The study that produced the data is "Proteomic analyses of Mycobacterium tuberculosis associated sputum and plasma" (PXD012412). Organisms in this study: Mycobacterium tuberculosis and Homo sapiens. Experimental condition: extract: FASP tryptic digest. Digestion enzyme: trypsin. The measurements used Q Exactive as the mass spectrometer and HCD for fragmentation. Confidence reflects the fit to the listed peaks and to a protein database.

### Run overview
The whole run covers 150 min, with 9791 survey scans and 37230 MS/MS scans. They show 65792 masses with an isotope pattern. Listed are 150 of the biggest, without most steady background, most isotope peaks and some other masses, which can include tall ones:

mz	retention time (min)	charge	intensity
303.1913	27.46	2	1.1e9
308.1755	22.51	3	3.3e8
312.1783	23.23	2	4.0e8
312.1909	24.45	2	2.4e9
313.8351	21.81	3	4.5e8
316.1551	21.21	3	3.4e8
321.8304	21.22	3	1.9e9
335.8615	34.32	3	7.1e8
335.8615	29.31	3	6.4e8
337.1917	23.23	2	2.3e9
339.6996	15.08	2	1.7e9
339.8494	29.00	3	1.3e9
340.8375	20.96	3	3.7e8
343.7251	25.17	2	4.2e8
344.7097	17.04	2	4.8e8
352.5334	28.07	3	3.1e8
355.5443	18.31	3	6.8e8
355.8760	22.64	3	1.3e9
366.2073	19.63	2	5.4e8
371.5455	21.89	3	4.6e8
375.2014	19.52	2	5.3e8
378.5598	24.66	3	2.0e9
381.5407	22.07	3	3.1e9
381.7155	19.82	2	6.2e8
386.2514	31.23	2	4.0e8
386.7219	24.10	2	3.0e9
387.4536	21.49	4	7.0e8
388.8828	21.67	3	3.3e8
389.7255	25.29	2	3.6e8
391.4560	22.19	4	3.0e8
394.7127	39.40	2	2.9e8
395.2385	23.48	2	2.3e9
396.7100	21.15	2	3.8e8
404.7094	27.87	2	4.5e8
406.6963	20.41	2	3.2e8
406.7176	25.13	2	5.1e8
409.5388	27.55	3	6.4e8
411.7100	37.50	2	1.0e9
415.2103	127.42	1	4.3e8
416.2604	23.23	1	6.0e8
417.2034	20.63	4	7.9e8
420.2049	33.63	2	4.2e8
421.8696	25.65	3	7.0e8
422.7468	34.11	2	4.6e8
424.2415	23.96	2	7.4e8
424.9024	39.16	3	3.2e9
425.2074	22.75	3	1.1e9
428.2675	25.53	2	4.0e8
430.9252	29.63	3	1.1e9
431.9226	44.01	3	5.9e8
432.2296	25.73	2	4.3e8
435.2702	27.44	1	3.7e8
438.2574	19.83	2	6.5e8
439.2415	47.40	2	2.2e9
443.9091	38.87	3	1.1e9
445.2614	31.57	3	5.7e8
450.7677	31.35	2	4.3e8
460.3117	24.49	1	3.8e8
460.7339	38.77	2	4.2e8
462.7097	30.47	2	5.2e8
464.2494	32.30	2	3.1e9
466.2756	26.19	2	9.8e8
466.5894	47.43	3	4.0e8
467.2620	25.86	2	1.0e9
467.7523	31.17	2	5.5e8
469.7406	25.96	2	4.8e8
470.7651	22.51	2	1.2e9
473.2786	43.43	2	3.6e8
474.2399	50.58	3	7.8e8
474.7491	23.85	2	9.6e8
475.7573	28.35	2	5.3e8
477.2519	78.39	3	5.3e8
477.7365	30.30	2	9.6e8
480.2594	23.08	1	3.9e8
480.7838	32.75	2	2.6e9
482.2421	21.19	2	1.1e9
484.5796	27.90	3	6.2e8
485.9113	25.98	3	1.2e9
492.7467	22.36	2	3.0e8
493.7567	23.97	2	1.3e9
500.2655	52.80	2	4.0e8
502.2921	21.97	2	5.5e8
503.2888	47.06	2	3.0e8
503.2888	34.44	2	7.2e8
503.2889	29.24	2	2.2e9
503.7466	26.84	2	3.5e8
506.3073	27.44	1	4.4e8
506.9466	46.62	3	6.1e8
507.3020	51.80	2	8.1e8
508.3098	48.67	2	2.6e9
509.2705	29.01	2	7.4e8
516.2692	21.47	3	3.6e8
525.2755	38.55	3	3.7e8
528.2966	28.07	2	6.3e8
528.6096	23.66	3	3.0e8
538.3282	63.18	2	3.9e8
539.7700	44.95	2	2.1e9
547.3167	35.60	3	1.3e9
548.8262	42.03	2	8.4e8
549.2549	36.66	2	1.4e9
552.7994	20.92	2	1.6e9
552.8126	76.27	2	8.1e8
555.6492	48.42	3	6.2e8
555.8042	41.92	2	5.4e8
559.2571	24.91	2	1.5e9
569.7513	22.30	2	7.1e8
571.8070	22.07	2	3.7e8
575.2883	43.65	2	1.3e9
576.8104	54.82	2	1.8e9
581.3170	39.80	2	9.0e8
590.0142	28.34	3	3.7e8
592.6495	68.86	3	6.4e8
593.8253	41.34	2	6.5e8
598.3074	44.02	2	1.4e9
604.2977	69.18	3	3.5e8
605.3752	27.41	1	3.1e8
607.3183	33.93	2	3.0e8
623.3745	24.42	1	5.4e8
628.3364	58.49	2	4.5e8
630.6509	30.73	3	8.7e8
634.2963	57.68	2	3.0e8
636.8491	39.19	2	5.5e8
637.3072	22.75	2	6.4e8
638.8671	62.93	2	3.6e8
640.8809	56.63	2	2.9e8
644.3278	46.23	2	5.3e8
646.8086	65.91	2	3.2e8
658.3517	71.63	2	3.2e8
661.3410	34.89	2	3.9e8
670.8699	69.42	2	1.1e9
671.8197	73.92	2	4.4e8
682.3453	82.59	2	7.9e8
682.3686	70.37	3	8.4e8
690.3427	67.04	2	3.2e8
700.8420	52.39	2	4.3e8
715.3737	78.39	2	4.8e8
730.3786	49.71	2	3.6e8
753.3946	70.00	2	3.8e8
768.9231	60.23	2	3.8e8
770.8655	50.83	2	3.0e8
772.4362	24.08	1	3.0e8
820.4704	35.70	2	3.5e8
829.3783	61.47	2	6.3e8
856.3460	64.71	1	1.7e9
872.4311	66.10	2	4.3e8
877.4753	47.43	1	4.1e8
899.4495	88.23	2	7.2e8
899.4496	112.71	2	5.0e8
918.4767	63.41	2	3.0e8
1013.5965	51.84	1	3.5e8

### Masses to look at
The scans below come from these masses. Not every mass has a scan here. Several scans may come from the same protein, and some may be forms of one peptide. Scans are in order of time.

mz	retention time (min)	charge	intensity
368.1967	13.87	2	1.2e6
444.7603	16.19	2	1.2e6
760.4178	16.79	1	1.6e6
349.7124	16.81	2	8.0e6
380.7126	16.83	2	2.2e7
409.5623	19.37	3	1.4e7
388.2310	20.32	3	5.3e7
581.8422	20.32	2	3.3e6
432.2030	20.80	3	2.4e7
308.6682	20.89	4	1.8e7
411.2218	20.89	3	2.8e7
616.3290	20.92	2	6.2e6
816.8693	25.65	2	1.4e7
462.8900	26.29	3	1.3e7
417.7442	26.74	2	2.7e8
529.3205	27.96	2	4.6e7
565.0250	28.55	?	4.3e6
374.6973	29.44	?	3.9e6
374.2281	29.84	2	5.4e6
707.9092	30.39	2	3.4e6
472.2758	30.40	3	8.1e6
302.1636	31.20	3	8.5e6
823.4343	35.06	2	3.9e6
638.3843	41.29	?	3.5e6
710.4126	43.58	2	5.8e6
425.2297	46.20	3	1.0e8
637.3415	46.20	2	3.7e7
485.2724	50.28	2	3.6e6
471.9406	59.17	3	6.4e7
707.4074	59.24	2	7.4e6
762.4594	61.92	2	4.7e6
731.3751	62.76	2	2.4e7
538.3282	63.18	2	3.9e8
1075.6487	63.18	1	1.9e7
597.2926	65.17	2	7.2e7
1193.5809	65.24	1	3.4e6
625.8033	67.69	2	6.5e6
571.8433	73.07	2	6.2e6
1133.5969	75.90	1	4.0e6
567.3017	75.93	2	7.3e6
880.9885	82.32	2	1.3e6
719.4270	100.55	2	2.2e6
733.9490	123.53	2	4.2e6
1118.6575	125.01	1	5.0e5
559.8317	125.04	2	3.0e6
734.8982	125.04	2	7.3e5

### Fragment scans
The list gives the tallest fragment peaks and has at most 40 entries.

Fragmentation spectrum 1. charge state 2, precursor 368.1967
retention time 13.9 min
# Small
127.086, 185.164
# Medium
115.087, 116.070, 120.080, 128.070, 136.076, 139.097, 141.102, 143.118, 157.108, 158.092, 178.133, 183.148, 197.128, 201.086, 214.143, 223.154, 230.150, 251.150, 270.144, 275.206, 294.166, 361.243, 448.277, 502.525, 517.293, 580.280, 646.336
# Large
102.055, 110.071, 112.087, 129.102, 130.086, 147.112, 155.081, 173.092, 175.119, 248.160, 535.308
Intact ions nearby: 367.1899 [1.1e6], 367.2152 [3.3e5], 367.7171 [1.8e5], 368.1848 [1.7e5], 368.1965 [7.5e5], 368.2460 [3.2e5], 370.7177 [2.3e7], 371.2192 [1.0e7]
Putative peptide: AESSLTK
Certainty: almost certain, 99%
From: BPI fold-containing family B member 1 (BPIFB1, Q8TDL5)
Identified fragments: 147.112 = y1, 248.160 = y2, 361.243 = y3, 448.277 = y4, 535.308 = y5, 201.086 = b2, 129.102 = y1-H2O, 130.086 = y1-NH3, 230.150 = y2-H2O, 517.293 = y5-H2O, 646.336 = y6-H2O, 173.092 = a2, 102.055 = E immonium

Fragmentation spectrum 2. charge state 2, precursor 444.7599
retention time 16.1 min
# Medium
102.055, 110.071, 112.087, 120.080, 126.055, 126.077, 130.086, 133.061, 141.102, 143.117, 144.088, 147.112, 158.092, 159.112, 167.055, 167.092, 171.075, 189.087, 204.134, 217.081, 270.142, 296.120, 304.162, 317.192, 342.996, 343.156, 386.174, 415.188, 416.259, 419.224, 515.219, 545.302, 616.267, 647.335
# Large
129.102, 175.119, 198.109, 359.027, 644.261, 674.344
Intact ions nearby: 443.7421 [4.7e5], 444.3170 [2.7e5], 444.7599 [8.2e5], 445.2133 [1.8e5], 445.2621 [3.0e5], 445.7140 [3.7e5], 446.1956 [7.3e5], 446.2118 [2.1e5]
Putative peptide: KLLDSQGK
Certainty: more likely than not, 80%
From: BPI fold-containing family B member 1 (BPIFB1, Q8TDL5), if the peptide is right
Identified fragments: 147.112 = y1, 204.134 = y2, 419.224 = y4, 647.335 = y6, 129.102 = y1-H2O, 130.086 = y1-NH3

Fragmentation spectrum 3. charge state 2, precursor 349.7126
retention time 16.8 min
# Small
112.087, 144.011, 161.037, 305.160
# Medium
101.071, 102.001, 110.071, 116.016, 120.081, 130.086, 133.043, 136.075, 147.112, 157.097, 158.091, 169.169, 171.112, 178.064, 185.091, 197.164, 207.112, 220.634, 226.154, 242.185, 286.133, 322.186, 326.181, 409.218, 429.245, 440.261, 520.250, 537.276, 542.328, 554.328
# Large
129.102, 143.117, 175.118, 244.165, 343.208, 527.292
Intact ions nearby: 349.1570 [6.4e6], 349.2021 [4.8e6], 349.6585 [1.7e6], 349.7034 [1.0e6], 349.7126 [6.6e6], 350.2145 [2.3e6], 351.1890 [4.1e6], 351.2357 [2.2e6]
Putative peptide: VGLQGPK
Certainty: highly likely, 85%
Not ruled out: GVLPQGK [less likely, 5%]
From: Collagen alpha-1(XX) chain (COL20A1, Q9P218)
Identified fragments, assuming the first: 147.112 = y1, 244.165 = y2, 429.245 = y4, 542.328 = y5, 157.097 = b2, 130.086 = y1-NH3, 226.154 = y2-H2O, 129.102 = a2, 242.185 = a3, 101.071 = Q immonium

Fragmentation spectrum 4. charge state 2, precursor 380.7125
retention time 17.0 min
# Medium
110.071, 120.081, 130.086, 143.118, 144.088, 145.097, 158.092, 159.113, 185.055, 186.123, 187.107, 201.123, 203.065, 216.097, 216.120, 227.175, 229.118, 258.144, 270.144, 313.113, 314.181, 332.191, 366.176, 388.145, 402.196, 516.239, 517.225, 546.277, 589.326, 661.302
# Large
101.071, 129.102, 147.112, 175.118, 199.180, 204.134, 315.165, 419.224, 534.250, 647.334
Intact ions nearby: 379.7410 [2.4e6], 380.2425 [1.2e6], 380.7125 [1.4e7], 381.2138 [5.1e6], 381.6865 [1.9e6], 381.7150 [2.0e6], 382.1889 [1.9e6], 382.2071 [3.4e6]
Putative peptide: LLDSQGK
Certainty: highly likely, 95%
From: BPI fold-containing family B member 1 (BPIFB1, Q8TDL5) (or a close relative)
Identified fragments: 147.112 = y1, 204.134 = y2, 332.191 = y3, 419.224 = y4, 534.250 = y5, 647.334 = y6, 227.175 = b2, 129.102 = y1-H2O, 130.086 = y1-NH3, 186.123 = y2-H2O, 187.107 = y2-NH3, 314.181 = y3-H2O, 315.165 = y3-NH3, 402.196 = y4-NH3, 516.239 = y5-H2O, 517.225 = y5-NH3, 199.180 = a2, 185.055 = int DS-H2O, 201.123 = int LD-CO, 203.065 = int DS, 216.097 = int SQ, 229.118 = int LD, 388.145 = int DSQG, 101.071 = Q immonium

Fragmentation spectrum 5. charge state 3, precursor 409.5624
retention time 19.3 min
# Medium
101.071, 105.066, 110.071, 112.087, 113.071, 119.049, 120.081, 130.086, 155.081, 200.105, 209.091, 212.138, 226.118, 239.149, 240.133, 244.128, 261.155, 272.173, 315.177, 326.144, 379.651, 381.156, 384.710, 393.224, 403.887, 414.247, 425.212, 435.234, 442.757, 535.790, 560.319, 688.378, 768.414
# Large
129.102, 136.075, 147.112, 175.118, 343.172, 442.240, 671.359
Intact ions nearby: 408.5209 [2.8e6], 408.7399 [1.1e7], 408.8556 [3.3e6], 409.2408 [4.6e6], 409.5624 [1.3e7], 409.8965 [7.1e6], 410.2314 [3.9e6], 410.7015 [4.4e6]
Putative peptide: RTGLGAPGRDAR
Certainty: highly likely, 90%
From: Folliculin-interacting protein 1 (FNIP1, Q8TF40)
Identified fragments: 175.118 = y1, 671.359 = y6, 535.790 = y11++, 315.177 = b3, 343.172 = y3-H2O, 403.887 = precursor-NH3+++, 226.118 = int GAP, 112.087 = R-NH3 immonium

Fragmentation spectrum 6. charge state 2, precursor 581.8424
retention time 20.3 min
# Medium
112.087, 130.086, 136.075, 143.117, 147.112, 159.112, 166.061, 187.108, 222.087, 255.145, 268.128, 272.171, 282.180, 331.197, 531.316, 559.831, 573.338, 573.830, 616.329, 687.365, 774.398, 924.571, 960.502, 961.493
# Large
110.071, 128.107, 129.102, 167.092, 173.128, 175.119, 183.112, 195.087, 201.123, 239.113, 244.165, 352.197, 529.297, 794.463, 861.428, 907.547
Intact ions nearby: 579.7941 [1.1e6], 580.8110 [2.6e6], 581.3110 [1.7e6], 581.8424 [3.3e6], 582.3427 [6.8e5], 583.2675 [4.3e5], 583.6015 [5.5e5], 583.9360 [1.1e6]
Putative peptide: THLAVNRVPR
Certainty: almost certain, 99%
From: Transketolase (TKT, P29401)
Identified fragments: 175.119 = y1, 272.171 = y2, 924.571 = y8, 531.316 = y9++, 239.113 = b2, 352.197 = b3, 255.145 = y2-NH3, 794.463 = y7-NH3, 907.547 = y8-NH3, 110.071 = H immonium, 112.087 = R-NH3 immonium

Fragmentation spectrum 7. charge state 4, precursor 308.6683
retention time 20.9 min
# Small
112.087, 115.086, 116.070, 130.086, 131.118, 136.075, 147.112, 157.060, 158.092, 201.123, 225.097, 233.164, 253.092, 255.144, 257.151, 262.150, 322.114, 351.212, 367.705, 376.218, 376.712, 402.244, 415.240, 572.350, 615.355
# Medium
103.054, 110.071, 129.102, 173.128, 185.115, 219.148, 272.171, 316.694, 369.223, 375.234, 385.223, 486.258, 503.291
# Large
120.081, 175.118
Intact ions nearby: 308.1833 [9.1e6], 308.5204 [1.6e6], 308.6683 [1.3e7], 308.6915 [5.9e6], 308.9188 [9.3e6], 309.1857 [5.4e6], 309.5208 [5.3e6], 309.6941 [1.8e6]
Putative peptide: FISDHSITRR
Certainty: highly likely, 90%
From: Scavenger receptor cysteine-rich domain-containing protein DMBT1 (DMBT1, Q9UGM3)
Identified fragments: 175.118 = y1, 316.694 = y5++, 385.223 = y6++, 257.151 = y6+++, 158.092 = y1-NH3, 415.240 = y3-NH3, 615.355 = y5-NH3, 376.218 = y6-H2O++, 376.712 = y6-NH3++, 233.164 = a2, 173.128 = int IS-CO, 201.123 = int IS, 225.097 = int HS, 253.092 = int DH, 110.071 = H immonium, 112.087 = R-NH3 immonium, 120.081 = F immonium

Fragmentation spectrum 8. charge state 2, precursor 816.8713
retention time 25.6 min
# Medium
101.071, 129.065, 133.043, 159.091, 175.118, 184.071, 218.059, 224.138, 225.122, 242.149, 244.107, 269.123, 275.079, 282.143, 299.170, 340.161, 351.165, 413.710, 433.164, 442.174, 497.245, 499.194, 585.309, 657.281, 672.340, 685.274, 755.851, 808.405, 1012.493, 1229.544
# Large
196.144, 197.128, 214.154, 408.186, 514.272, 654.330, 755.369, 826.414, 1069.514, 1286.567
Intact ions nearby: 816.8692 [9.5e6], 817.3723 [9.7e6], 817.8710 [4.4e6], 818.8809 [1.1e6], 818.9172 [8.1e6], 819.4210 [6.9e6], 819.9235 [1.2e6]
Putative peptide: QLGC[Carbamidomethyl]GWAM[Carbamidomethyl]SAPGNAR
Certainty: less likely, 35%
From: Scavenger receptor cysteine-rich domain-containing protein DMBT1 (DMBT1, Q9UGM3), if the peptide is right
Identified fragments: 175.118 = y1, 514.272 = y5, 585.309 = y6, 672.340 = y7, 242.149 = b2, 299.170 = b3, 497.245 = y5-NH3, 654.330 = y7-H2O, 224.138 = b2-H2O, 225.122 = b2-NH3, 282.143 = b3-NH3, 442.174 = b4-NH3, 499.194 = b5-NH3, 685.274 = b6-NH3, 101.071 = a1, 214.154 = a2, 218.059 = int GC[Carbamidomethyl], 244.107 = int GW, 269.123 = int PGN, 275.079 = int GC[Carbamidomethyl]G, 340.161 = int APGN, 133.043 = C(cam) immonium, 159.091 = W immonium

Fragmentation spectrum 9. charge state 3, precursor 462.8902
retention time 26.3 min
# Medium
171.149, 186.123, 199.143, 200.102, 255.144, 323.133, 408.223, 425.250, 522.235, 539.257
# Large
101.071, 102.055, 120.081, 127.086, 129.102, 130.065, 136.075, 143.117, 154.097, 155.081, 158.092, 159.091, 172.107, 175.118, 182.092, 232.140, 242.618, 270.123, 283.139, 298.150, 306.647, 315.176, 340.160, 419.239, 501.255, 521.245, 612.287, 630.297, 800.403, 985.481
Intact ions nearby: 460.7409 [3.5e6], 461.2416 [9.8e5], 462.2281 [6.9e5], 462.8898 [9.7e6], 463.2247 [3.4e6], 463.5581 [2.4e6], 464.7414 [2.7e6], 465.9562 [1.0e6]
Putative peptide: TTIC[Carbamidomethyl]NLYTM[Oxidation]PR selected as M+1
Certainty: about even, 40%
From: Folliculin-interacting protein 1 (FNIP1, Q8TF40), if the peptide is right
Identified fragments: 175.118 = y1, 158.092 = y1-NH3, 255.144 = y2-NH3, 136.075 = Y immonium

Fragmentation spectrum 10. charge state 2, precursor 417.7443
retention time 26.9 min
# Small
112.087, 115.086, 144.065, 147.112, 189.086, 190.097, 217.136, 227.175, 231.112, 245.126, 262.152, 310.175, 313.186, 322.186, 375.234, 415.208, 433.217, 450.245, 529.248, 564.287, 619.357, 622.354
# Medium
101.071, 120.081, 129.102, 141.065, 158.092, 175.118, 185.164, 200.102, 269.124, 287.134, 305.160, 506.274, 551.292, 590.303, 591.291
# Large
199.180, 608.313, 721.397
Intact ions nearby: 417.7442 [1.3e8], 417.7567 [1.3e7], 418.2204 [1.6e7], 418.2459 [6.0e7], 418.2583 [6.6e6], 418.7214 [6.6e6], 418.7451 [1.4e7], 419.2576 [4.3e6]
Putative peptide: LIGM[Oxidation]TRK
Certainty: about even, 50%
From: Exopolyphosphatase 2 (ppx2, P96374, Mycobacterium tuberculosis), if the peptide is right
Identified fragments: 147.112 = y1, 551.292 = y4, 608.313 = y5, 721.397 = y6, 227.175 = b2, 129.102 = y1-H2O, 590.303 = y5-H2O, 591.291 = y5-NH3, 199.180 = a2, 112.087 = R-NH3 immonium

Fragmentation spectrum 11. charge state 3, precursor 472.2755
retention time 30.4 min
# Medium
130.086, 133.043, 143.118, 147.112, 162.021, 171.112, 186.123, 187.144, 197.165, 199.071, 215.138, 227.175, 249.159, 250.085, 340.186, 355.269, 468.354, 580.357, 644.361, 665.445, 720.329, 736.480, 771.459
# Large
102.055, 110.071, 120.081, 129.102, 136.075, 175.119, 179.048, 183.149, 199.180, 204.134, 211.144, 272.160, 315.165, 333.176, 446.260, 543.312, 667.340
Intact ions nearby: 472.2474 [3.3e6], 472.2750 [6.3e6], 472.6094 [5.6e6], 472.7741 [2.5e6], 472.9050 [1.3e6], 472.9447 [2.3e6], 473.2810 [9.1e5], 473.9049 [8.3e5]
Putative peptide: KLLLSSETPIEGK
Certainty: almost certain, 99%
From: Adipocyte plasma membrane-associated protein (APMAP, Q9HDC9)
Identified fragments: 147.112 = y1, 204.134 = y2, 333.176 = y3, 446.260 = y4, 543.312 = y5, 272.160 = y5++, 644.361 = y6, 355.269 = b3, 468.354 = b4, 771.459 = b7, 129.102 = y1-H2O, 130.086 = y1-NH3, 186.123 = y2-H2O, 315.165 = y3-H2O, 340.186 = int PIE, 102.055 = E immonium

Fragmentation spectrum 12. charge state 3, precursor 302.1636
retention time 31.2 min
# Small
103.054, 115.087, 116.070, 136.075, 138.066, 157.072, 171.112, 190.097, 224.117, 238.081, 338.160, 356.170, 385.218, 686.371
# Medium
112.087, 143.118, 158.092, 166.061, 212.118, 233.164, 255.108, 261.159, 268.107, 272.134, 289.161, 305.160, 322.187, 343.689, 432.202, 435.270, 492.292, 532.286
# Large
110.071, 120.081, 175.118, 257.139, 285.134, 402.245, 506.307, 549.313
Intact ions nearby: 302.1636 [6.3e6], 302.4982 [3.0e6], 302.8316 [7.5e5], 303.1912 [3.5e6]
Putative peptide: AFHFLNR
Certainty: almost certain, 99%
From: Scavenger receptor cysteine-rich domain-containing protein DMBT1 (DMBT1, Q9UGM3)
Identified fragments: 175.118 = y1, 289.161 = y2, 402.245 = y3, 549.313 = y4, 686.371 = y5, 343.689 = y5++, 356.170 = b3, 158.092 = y1-NH3, 272.134 = y2-NH3, 385.218 = y3-NH3, 532.286 = y4-NH3, 338.160 = b3-H2O, 233.164 = int FL-CO, 257.139 = int FH-CO, 261.159 = int FL, 285.134 = int FH, 432.202 = int FHF, 110.071 = H immonium, 112.087 = R-NH3 immonium, 120.081 = F immonium

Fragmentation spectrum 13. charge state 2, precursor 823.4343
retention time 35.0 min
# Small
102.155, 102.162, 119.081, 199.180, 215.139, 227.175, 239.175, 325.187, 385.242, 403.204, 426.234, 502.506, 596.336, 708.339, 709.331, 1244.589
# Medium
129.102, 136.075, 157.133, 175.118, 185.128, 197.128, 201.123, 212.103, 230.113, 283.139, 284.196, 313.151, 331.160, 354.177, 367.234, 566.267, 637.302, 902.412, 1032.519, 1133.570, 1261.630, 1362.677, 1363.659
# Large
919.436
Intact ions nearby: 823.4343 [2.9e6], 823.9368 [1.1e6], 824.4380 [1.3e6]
Putative peptide: IAVTQTLPNAAYNNR
Certainty: almost certain, 99%
From: Olfactomedin-4 (OLFM4, Q6UX06)
Identified fragments: 175.118 = y1, 403.204 = y3, 566.267 = y4, 637.302 = y5, 708.339 = y6, 919.436 = y8, 1032.519 = y9, 1133.570 = y10, 1261.630 = y11, 1362.677 = y12, 185.128 = b2, 284.196 = b3, 385.242 = b4, 902.412 = y8-NH3, 1244.589 = y11-NH3, 367.234 = b4-H2O, 596.336 = b6-H2O, 157.133 = a2, 197.128 = int TL-H2O, 201.123 = int VT, 212.103 = int PN, 215.139 = int TL, 230.113 = int TQ, 283.139 = int PNA, 313.151 = int TQT-H2O, 325.187 = int LPN, 331.160 = int TQT, 354.177 = int PNAA, 426.234 = int TLPN, 136.075 = Y immonium

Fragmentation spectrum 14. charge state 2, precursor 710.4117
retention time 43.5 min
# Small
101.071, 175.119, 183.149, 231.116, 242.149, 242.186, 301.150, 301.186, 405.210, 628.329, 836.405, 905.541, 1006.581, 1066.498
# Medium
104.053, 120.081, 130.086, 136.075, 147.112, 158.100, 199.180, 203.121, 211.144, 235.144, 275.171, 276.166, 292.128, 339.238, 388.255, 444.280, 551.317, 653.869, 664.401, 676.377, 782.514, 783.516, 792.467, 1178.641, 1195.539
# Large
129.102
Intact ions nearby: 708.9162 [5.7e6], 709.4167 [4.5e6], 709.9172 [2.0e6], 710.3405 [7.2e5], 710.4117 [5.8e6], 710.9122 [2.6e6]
Putative peptide: IKGDTIQLYLGAK
Certainty: almost certain, 99%
From: BPI fold-containing family B member 1 (BPIFB1, Q8TDL5)
Identified fragments: 147.112 = y1, 275.171 = y3, 388.255 = y4, 551.317 = y5, 664.401 = y6, 905.541 = y8, 1006.581 = y9, 1178.641 = y11, 653.869 = y12++, 242.186 = b2, 129.102 = y1-H2O, 130.086 = y1-NH3, 242.149 = int LGA, 301.150 = int KGD, 405.210 = int QLY, 101.071 = Q immonium, 136.075 = Y immonium

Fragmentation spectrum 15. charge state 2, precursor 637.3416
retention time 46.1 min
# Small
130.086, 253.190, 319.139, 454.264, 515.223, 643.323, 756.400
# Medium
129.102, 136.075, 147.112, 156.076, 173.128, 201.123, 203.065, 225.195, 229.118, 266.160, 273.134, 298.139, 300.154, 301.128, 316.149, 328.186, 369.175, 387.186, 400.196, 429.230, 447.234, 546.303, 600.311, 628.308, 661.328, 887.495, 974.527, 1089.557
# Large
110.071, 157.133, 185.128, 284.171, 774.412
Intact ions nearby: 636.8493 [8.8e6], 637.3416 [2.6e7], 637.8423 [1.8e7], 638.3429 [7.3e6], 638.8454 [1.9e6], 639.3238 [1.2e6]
Putative peptide: EVASLDLVSQGR
Certainty: highly likely, 95%
From: Conserved protein (Rv3079c, I6XG43, Mycobacterium tuberculosis)
Identified fragments: 447.234 = y4, 546.303 = y5, 774.412 = y7, 887.495 = y8, 974.527 = y9, 229.118 = b2, 300.154 = b3, 387.186 = b4, 756.400 = y7-H2O, 369.175 = b4-H2O, 201.123 = a2, 298.139 = int SLD-H2O, 316.149 = int SLD, 328.186 = int DLV

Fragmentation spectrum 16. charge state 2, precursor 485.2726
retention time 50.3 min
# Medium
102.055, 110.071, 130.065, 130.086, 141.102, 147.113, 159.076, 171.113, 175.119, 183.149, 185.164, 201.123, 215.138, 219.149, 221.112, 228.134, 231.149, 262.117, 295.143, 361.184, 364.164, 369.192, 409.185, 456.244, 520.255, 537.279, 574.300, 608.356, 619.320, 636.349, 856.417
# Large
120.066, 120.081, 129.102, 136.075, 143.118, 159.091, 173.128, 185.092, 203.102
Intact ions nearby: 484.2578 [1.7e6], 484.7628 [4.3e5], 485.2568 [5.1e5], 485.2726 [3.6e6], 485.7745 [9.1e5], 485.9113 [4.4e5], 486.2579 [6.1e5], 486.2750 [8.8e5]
Putative peptide: KFFNVLTT
Certainty: almost certain, 98%
From: Gamma-glutamyl hydrolase (GGH, Q92820)
Identified fragments: 120.066 = y1, 221.112 = y2, 537.279 = b4, 636.349 = b5, 102.055 = y1-H2O, 203.102 = y2-H2O, 520.255 = b4-NH3, 619.320 = b5-NH3, 608.356 = a5, 361.184 = int FNV, 409.185 = int FFN, 120.081 = F immonium

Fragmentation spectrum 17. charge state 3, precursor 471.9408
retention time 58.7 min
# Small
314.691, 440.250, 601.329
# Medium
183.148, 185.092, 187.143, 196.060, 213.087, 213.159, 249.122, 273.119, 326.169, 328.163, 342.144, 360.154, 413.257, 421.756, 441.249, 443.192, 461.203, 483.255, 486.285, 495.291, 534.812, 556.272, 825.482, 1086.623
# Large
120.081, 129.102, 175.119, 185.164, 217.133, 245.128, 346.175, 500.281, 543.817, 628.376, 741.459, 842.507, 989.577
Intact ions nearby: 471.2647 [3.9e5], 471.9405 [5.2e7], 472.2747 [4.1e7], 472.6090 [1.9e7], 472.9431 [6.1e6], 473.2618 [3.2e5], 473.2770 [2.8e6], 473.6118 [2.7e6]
Putative peptide: VLDPFTIKPLDR
Certainty: almost certain, 99%
From: Transketolase (TKT, P29401)
Identified fragments: 175.119 = y1, 500.281 = y4, 628.376 = y5, 314.691 = y5++, 741.459 = y6, 842.507 = y7, 421.756 = y7++, 989.577 = y8, 495.291 = y8++, 1086.623 = y9, 543.817 = y9++, 601.329 = y10++, 213.159 = b2, 273.119 = y2-NH3, 483.255 = y4-NH3, 825.482 = y7-NH3, 486.285 = y8-H2O++, 534.812 = y9-H2O++, 185.164 = a2, 185.092 = int DP-CO, 213.087 = int DP, 217.133 = int PF-CO, 245.128 = int PF, 249.122 = int FT, 326.169 = int LDP, 328.163 = int PFT-H2O, 346.175 = int PFT, 360.154 = int DPF, 461.203 = int DPFT, 120.081 = F immonium

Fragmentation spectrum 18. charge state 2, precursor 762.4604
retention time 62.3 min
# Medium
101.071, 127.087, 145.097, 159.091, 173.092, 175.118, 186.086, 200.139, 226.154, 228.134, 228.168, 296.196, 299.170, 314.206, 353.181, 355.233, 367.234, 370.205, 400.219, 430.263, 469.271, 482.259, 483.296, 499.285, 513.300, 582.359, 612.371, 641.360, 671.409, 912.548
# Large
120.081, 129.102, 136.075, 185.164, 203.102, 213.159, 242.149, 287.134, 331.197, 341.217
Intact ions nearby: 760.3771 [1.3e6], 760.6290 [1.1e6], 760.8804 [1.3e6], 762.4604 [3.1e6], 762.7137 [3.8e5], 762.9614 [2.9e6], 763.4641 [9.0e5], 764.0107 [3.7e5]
Putative peptide: VITANILQLQVKPS
Certainty: almost certain, 99%
From: BPI fold-containing family B member 1 (BPIFB1, Q8TDL5)
Identified fragments: 203.102 = y2, 331.197 = y3, 430.263 = y4, 671.409 = y6, 912.548 = y8, 213.159 = b2, 314.206 = b3, 499.285 = b5, 612.371 = b6, 296.196 = b3-H2O, 367.234 = b4-H2O, 482.259 = b5-NH3, 185.164 = a2, 145.097 = int TA-CO, 173.092 = int TA, 186.086 = int AN, 200.139 = int NI-CO, 226.154 = int KP, 228.134 = int NI, 228.168 = int VK, 242.149 = int LQ, 287.134 = int TAN, 299.170 = int ANI, 341.217 = int NIL, 355.233 = int ILQ, 370.205 = int QLQ, 400.219 = int ITAN, 101.071 = Q immonium

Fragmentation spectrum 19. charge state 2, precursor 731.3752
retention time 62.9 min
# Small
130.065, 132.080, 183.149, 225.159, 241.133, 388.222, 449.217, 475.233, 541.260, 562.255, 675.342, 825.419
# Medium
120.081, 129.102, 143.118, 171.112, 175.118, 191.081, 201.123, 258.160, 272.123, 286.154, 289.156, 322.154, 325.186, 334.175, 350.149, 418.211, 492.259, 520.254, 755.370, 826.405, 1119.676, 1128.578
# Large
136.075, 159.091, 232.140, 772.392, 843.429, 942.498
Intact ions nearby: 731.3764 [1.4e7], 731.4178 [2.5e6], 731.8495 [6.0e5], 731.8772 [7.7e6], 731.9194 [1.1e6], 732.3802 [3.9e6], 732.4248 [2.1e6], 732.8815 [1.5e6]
Putative peptide: GLYWVAPLNTDGR
Certainty: almost certain, 99%
From: Olfactomedin-4 (OLFM4, Q6UX06)
Identified fragments: 175.118 = y1, 232.140 = y2, 562.255 = y5, 675.342 = y6, 772.392 = y7, 843.429 = y8, 942.498 = y9, 1128.578 = y10, 171.112 = b2, 334.175 = b3, 520.254 = b4, 755.370 = y7-NH3, 825.419 = y8-H2O, 826.405 = y8-NH3, 143.118 = a2, 492.259 = a4, 258.160 = int WV-CO, 286.154 = int WV, 322.154 = int YW-CO, 325.186 = int PLN, 350.149 = int YW, 449.217 = int YWV, 541.260 = int PLNTD, 136.075 = Y immonium, 159.091 = W immonium

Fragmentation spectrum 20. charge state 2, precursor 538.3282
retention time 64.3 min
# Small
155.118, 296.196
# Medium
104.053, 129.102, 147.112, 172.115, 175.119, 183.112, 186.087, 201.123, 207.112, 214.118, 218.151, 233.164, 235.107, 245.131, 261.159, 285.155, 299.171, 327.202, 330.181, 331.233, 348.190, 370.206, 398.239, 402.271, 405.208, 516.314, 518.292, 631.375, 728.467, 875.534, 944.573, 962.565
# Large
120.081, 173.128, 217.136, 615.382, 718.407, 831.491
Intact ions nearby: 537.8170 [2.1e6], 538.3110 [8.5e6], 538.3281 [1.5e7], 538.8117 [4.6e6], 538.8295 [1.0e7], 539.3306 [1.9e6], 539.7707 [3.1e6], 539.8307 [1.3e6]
Putative peptide: LSFLVNALAK
Certainty: almost certain, 99%
From: BPI fold-containing family B member 1 (BPIFB1, Q8TDL5)
Identified fragments: 147.112 = y1, 218.151 = y2, 331.233 = y3, 402.271 = y4, 516.314 = y5, 615.382 = y6, 728.467 = y7, 875.534 = y8, 962.565 = y9, 201.123 = b2, 348.190 = b3, 129.102 = y1-H2O, 183.112 = b2-H2O, 330.181 = b3-H2O, 173.128 = a2, 186.087 = int NA, 207.112 = int SF-CO, 214.118 = int VN, 233.164 = int FL-CO, 235.107 = int SF, 261.159 = int FL, 285.155 = int VNA, 299.171 = int NAL, 327.202 = int LVN, 370.206 = int NALA, 398.239 = int LVNA, 120.081 = F immonium
Looks chimeric with: MLISILTER, 2+, precursor 538.31. Ions: 175.119 = y1, 245.131 = b2, 405.208 = y3, 518.292 = y4, 631.375 = y5, 718.407 = y6, 831.491 = y7, 944.573 = y8

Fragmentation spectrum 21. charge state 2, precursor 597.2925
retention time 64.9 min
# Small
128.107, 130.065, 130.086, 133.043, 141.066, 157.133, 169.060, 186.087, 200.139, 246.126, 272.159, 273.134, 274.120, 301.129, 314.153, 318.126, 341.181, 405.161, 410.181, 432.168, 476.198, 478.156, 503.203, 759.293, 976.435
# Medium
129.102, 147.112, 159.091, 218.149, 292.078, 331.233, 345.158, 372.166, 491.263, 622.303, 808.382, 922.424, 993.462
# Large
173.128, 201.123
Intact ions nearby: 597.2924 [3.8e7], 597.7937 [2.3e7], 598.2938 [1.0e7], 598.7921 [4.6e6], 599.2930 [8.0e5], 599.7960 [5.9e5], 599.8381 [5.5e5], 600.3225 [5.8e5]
Putative peptide: LSANSQSPDFK
Certainty: highly likely, 90%
From: Coiled-coil domain-containing protein 102B (CCDC102B, Q68D86)
Identified fragments: 147.112 = y1, 808.382 = y7, 922.424 = y8, 993.462 = y9, 201.123 = b2, 272.159 = b3, 129.102 = y1-H2O, 130.086 = y1-NH3, 976.435 = y9-NH3, 173.128 = a2, 186.087 = int AN

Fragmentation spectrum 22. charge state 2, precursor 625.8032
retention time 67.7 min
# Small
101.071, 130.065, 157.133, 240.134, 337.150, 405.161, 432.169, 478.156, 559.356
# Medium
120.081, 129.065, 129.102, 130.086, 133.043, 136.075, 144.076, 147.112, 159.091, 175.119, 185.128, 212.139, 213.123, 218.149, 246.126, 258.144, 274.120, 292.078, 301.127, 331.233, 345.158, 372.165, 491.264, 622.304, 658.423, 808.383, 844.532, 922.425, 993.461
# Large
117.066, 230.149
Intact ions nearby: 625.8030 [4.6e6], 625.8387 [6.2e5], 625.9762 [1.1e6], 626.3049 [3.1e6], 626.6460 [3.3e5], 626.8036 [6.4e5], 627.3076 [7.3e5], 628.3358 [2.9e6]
Putative peptide: [Carbamidomethyl]-LSANSQSPDFK
Certainty: less likely, 35%
From: Coiled-coil domain-containing protein 102B (CCDC102B, Q68D86), if the peptide is right
Identified fragments: 147.112 = y1, 808.383 = y7, 922.425 = y8, 993.461 = y9, 258.144 = b2, 129.102 = y1-H2O, 130.086 = y1-NH3, 240.134 = b2-H2O, 230.149 = a2, 101.071 = Q immonium, 120.081 = F immonium

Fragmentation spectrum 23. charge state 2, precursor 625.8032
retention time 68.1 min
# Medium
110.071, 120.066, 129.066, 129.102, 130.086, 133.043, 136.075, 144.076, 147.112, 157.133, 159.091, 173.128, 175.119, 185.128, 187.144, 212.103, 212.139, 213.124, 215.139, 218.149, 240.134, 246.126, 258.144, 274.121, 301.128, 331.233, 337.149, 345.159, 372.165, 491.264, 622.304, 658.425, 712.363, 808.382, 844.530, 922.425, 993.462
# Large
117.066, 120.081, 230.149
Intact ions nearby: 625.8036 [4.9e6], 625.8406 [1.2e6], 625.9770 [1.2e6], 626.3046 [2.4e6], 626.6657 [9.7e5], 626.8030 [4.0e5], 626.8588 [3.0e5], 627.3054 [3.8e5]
Putative peptide: [Carbamidomethyl]-LSANSQSPDFK
Certainty: less likely, 35%
From: Coiled-coil domain-containing protein 102B (CCDC102B, Q68D86), if the peptide is right
Identified fragments: 147.112 = y1, 808.382 = y7, 922.425 = y8, 993.462 = y9, 258.144 = b2, 129.102 = y1-H2O, 130.086 = y1-NH3, 240.134 = b2-H2O, 230.149 = a2, 120.081 = F immonium

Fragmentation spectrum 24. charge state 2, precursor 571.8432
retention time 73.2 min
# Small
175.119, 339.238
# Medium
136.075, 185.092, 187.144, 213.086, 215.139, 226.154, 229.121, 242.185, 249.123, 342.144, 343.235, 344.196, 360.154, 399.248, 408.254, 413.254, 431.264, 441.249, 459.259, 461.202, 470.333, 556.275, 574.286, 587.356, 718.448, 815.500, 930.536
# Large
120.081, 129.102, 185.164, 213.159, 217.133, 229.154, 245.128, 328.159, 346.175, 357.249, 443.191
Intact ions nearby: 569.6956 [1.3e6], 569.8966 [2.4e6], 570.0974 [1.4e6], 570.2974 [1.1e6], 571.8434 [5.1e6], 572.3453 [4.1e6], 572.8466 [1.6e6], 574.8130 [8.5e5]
Against scan 17, the neutral mass is about 271.13 Da lighter. Shared peaks include that scan's b2. Moved by the same mass: scan 17's y4 to 229.154 (y2 here), y5 to 357.249 (y3 here), y6 to 470.333 (y4 here), y8 to 718.448 (y6 here), y9 to 815.500 (y7 here).
Putative peptide: VLDPFTIKPL
Certainty: almost certain, 99%
From: Transketolase (TKT, P29401) (or a close relative)
Identified fragments: 229.154 = y2, 357.249 = y3, 470.333 = y4, 718.448 = y6, 815.500 = y7, 408.254 = y7++, 213.159 = b2, 339.238 = y3-H2O, 399.248 = y7-H2O++, 185.164 = a2, 185.092 = int DP-CO, 187.144 = int TI-CO, 213.086 = int DP, 215.139 = int TI, 217.133 = int PF-CO, 226.154 = int KP, 242.185 = int IK, 245.128 = int PF, 249.123 = int FT, 343.235 = int TIK, 346.175 = int PFT, 360.154 = int DPF, 459.259 = int PFTI, 461.202 = int DPFT, 587.356 = int PFTIK, 120.081 = F immonium

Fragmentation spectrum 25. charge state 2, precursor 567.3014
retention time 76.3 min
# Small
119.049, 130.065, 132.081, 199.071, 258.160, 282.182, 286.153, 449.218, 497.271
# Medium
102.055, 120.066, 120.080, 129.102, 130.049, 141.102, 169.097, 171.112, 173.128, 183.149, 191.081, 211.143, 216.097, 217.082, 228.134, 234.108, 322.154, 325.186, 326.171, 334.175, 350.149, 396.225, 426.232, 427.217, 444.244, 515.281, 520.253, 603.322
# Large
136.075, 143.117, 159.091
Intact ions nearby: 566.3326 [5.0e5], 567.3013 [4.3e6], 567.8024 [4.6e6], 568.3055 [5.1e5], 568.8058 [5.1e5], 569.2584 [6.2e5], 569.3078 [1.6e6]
Compared with scan 19, the neutral mass is about 328.15 Da lighter. The peaks in common include that scan's b2, b3 and b4. Moved by the same mass: that scan's y5 to 234.108 (y2 here), y7 to 444.244 (y4 here), y8 to 515.281 (y5 here).
Putative peptide: GLYWVAPLNT
Certainty: almost certain, 99%
From: Olfactomedin-4 (OLFM4, Q6UX06)
Identified fragments: 120.066 = y1, 234.108 = y2, 444.244 = y4, 515.281 = y5, 171.112 = b2, 334.175 = b3, 520.253 = b4, 102.055 = y1-H2O, 216.097 = y2-H2O, 217.082 = y2-NH3, 426.232 = y4-H2O, 427.217 = y4-NH3, 497.271 = y5-H2O, 143.117 = a2, 141.102 = int AP-CO, 169.097 = int AP, 183.149 = int PL-CO, 211.143 = int PL, 228.134 = int LN, 258.160 = int WV-CO, 282.182 = int APL, 286.153 = int WV, 322.154 = int YW-CO, 325.186 = int PLN, 350.149 = int YW, 396.225 = int APLN, 449.218 = int YWV, 136.075 = Y immonium, 159.091 = W immonium

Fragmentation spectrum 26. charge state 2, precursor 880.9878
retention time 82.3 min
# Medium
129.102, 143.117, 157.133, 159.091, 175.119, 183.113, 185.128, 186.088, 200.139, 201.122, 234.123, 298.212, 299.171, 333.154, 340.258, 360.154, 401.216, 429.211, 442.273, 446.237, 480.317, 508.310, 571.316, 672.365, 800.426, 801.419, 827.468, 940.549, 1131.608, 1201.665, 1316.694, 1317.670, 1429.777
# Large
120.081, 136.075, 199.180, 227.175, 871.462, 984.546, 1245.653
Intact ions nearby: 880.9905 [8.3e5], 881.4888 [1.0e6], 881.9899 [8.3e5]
Putative peptide: QHRAALAGRSLSSPPGR
Certainty: less likely, 25%
Not ruled out: FLILPDM[Oxidation]LKN[Deamidated]APMLK [less likely, 20%]; FLILPDM[Oxidation]LKNAPMLK selected as M+1 [less likely, 5%]
Identified fragments, assuming the first: 175.119 = y1, 800.426 = y8

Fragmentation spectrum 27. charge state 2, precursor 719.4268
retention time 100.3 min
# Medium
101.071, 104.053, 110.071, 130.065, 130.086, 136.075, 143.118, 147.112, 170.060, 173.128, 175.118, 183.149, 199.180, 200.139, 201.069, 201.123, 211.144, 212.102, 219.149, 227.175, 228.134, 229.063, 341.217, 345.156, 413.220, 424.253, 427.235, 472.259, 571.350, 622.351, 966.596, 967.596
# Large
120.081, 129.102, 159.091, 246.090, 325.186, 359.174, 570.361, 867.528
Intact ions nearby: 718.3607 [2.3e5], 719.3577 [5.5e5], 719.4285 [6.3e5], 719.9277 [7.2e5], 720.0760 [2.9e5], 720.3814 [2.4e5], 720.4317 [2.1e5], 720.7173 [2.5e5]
Putative peptide: MNLLVPSLPNLVK
Certainty: almost certain, 99%
From: BPI fold-containing family B member 1 (BPIFB1, Q8TDL5)
Identified fragments: 147.112 = y1, 570.361 = y5, 867.528 = y8, 966.596 = y9, 246.090 = b2, 359.174 = b3, 472.259 = b4, 129.102 = y1-H2O, 130.086 = y1-NH3, 229.063 = b2-NH3, 173.128 = int SL-CO, 183.149 = int LP-CO, 199.180 = int LL-CO, 200.139 = int NL-CO, 201.123 = int SL, 211.144 = int LP, 212.102 = int PN, 227.175 = int LL, 228.134 = int NL, 325.186 = int LPN, 341.217 = int NLL, 424.253 = int PNLV, 622.351 = int PSLPNL, 104.053 = M immonium, 967.596 = y9 13C

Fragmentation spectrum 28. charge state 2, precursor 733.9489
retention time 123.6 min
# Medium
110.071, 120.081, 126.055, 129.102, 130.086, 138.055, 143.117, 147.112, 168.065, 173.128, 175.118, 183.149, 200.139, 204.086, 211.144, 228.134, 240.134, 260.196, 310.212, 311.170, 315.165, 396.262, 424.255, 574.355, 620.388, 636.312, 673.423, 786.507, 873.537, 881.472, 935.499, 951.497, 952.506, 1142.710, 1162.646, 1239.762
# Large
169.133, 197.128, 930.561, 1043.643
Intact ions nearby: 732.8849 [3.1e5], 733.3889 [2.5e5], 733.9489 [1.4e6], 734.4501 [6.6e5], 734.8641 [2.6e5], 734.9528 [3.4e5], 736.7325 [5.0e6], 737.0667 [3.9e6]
Putative peptide: GGIPVLGSLVNTVLK
Certainty: almost certain, 99%
From: BPI fold-containing family B member 1 (BPIFB1, Q8TDL5)
Identified fragments: 147.112 = y1, 260.196 = y2, 574.355 = y5, 673.423 = y6, 786.507 = y7, 873.537 = y8, 930.561 = y9, 1043.643 = y10, 1142.710 = y11, 1239.762 = y12, 620.388 = y12++, 228.134 = b3, 424.255 = b5, 129.102 = y1-H2O, 130.086 = y1-NH3, 200.139 = a3, 396.262 = a5, 169.133 = int PV-CO, 183.149 = int IP-CO, 197.128 = int PV, 211.144 = int IP, 310.212 = int IPV, 315.165 = int VNT

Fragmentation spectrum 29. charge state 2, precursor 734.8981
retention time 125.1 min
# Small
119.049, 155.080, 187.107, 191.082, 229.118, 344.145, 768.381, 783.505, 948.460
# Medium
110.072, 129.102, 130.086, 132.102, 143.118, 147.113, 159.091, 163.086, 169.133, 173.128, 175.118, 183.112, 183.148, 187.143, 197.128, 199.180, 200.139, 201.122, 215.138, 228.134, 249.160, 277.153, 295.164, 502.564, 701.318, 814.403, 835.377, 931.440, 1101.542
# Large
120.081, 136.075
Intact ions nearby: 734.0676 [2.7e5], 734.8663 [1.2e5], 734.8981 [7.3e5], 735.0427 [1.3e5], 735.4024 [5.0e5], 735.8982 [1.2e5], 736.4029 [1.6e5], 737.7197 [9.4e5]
Putative peptide: LYNTLDDLLLYI
Certainty: highly likely, 85%
From: Olfactomedin-4 (OLFM4, Q6UX06)
Identified fragments: 132.102 = y1, 295.164 = y2, 277.153 = b2, 835.377 = b7, 948.460 = b8, 931.440 = b8-NH3, 249.160 = a2, 187.143 = int TL-CO, 197.128 = int TL-H2O, 201.122 = int LD-CO, 215.138 = int TL, 229.118 = int LD, 344.145 = int LDD, 136.075 = Y immonium

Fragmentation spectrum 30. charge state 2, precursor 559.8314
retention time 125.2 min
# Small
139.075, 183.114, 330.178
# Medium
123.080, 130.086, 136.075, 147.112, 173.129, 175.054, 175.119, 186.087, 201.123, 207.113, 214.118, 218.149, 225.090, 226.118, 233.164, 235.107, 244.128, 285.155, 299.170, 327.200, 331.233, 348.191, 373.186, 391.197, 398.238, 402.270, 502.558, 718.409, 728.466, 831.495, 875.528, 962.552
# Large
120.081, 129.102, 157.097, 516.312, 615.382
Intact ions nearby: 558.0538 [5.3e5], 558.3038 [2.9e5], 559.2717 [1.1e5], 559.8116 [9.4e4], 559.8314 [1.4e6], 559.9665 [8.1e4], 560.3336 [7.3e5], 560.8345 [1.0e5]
Against scan 20, this peptide measures about 43.01 Da heavier. Recurring here: that scan's y1, y2, y3, y4, y5, y6, y7 and y8. Moved by the same mass: scan 20's b2 to 244.128, b3 to 391.197.
Putative peptide: [Carbamyl]-LSFLVNALAK
Certainty: highly likely, 90%
From: BPI fold-containing family B member 1 (BPIFB1, Q8TDL5)
Identified fragments: 147.112 = y1, 218.149 = y2, 331.233 = y3, 402.270 = y4, 516.312 = y5, 615.382 = y6, 728.466 = y7, 875.528 = y8, 157.097 = b1, 244.128 = b2, 391.197 = b3, 130.086 = y1-NH3, 201.123 = y2-NH3, 226.118 = b2-H2O, 373.186 = b3-H2O, 129.102 = a1, 186.087 = int NA, 207.113 = int SF-CO, 214.118 = int VN, 235.107 = int SF, 285.155 = int VNA, 299.170 = int NAL, 327.200 = int LVN, 330.178 = int SFL-H2O, 348.191 = int SFL, 398.238 = int LVNA, 120.081 = F immonium

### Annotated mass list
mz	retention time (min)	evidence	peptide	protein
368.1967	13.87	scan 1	AESSLTK	BPIFB1
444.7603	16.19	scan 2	KLLDSQGK (uncertain)	BPIFB1, if the peptide is right
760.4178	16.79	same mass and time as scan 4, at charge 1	LLDSQGK	BPIFB1 (or a close relative)
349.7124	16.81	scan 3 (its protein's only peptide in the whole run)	VGLQGPK	COL20A1 (rests on one peptide)
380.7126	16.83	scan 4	LLDSQGK	BPIFB1 (or a close relative)
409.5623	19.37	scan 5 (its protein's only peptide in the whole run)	RTGLGAPGRDAR	FNIP1 (rests on one peptide)
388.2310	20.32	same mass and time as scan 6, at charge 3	THLAVNRVPR	TKT
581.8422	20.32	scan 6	THLAVNRVPR	TKT
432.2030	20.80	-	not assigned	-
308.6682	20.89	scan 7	FISDHSITRR	DMBT1
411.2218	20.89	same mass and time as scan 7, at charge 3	FISDHSITRR	DMBT1
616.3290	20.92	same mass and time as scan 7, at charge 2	FISDHSITRR	DMBT1
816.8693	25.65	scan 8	QLGC[Carbamidomethyl]GWAM[Carbamidomethyl]SAPGNAR (only a guess)	DMBT1, if the peptide is right
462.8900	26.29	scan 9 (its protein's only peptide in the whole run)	TTIC[Carbamidomethyl]NLYTM[Oxidation]PR selected as M+1 (only a guess)	FNIP1, if the peptide is right (rests on one peptide)
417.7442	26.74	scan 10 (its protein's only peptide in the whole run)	LIGM[Oxidation]TRK (only a guess)	ppx2, if the peptide is right (rests on one peptide)
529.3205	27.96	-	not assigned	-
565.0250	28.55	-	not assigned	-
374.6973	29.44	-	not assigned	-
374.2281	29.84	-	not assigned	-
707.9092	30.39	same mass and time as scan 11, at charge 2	KLLLSSETPIEGK	APMAP
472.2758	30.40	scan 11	KLLLSSETPIEGK	APMAP
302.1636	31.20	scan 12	AFHFLNR	DMBT1
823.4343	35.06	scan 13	IAVTQTLPNAAYNNR	OLFM4
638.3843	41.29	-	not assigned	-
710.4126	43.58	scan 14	IKGDTIQLYLGAK	BPIFB1
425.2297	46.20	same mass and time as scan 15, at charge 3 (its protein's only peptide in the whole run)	EVASLDLVSQGR	Conserved protein (I6XG43) (rests on one peptide)
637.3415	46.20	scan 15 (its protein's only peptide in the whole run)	EVASLDLVSQGR	Conserved protein (I6XG43) (rests on one peptide)
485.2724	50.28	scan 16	KFFNVLTT	GGH
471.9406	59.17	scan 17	VLDPFTIKPLDR	TKT
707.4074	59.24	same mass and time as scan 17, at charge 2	VLDPFTIKPLDR	TKT
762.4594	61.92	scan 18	VITANILQLQVKPS	BPIFB1
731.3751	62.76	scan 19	GLYWVAPLNTDGR	OLFM4
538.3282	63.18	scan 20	LSFLVNALAK	BPIFB1
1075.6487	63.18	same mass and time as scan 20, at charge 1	LSFLVNALAK	BPIFB1
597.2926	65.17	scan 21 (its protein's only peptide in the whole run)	LSANSQSPDFK	CCDC102B (rests on one peptide)
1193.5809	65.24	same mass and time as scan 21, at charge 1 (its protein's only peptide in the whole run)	LSANSQSPDFK	CCDC102B (rests on one peptide)
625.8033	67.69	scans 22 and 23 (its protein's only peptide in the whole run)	[Carbamidomethyl]-LSANSQSPDFK (only a guess)	CCDC102B, if the peptide is right (rests on one peptide)
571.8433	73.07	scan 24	VLDPFTIKPL	TKT (or a close relative)
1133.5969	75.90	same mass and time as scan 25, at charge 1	GLYWVAPLNT	OLFM4
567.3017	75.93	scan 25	GLYWVAPLNT	OLFM4
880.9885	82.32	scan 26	QHRAALAGRSLSSPPGR (only a guess)	-
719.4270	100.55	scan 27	MNLLVPSLPNLVK	BPIFB1
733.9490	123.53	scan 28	GGIPVLGSLVNTVLK	BPIFB1
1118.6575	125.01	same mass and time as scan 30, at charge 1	[Carbamyl]-LSFLVNALAK	BPIFB1
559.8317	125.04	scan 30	[Carbamyl]-LSFLVNALAK	BPIFB1
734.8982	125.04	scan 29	LYNTLDDLLLYI	OLFM4

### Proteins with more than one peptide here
- Scans 1, 4, 14, 18, 20, 27, 28 and 30: 7 peptides of BPI fold-containing family B member 1 (BPIFB1, Q8TDL5). These scans cover residues 68-82, 89-102, 173-182, 185-197, 239-258 and 459-465 of its 484 residues. 1 of the peptides could also come from a close relative. Scan 2 may belong here too.
- Scans 6, 17 and 24: 3 peptides of Transketolase (TKT, P29401). These scans cover residues 531-542 and 585-594 of its 623 residues. 1 of the peptides could also come from a close relative.
- Scans 7 and 12: 2 peptides of Scavenger receptor cysteine-rich domain-containing protein DMBT1 (DMBT1, Q9UGM3). These scans cover residues 2099-2108 and 2346-2352 of its 2413 residues. Scan 8 may belong here too.
- Scans 13, 19, 25 and 29: 4 peptides of Olfactomedin-4 (OLFM4, Q6UX06). These scans cover residues 286-298, 305-316 and 358-372 of its 510 residues.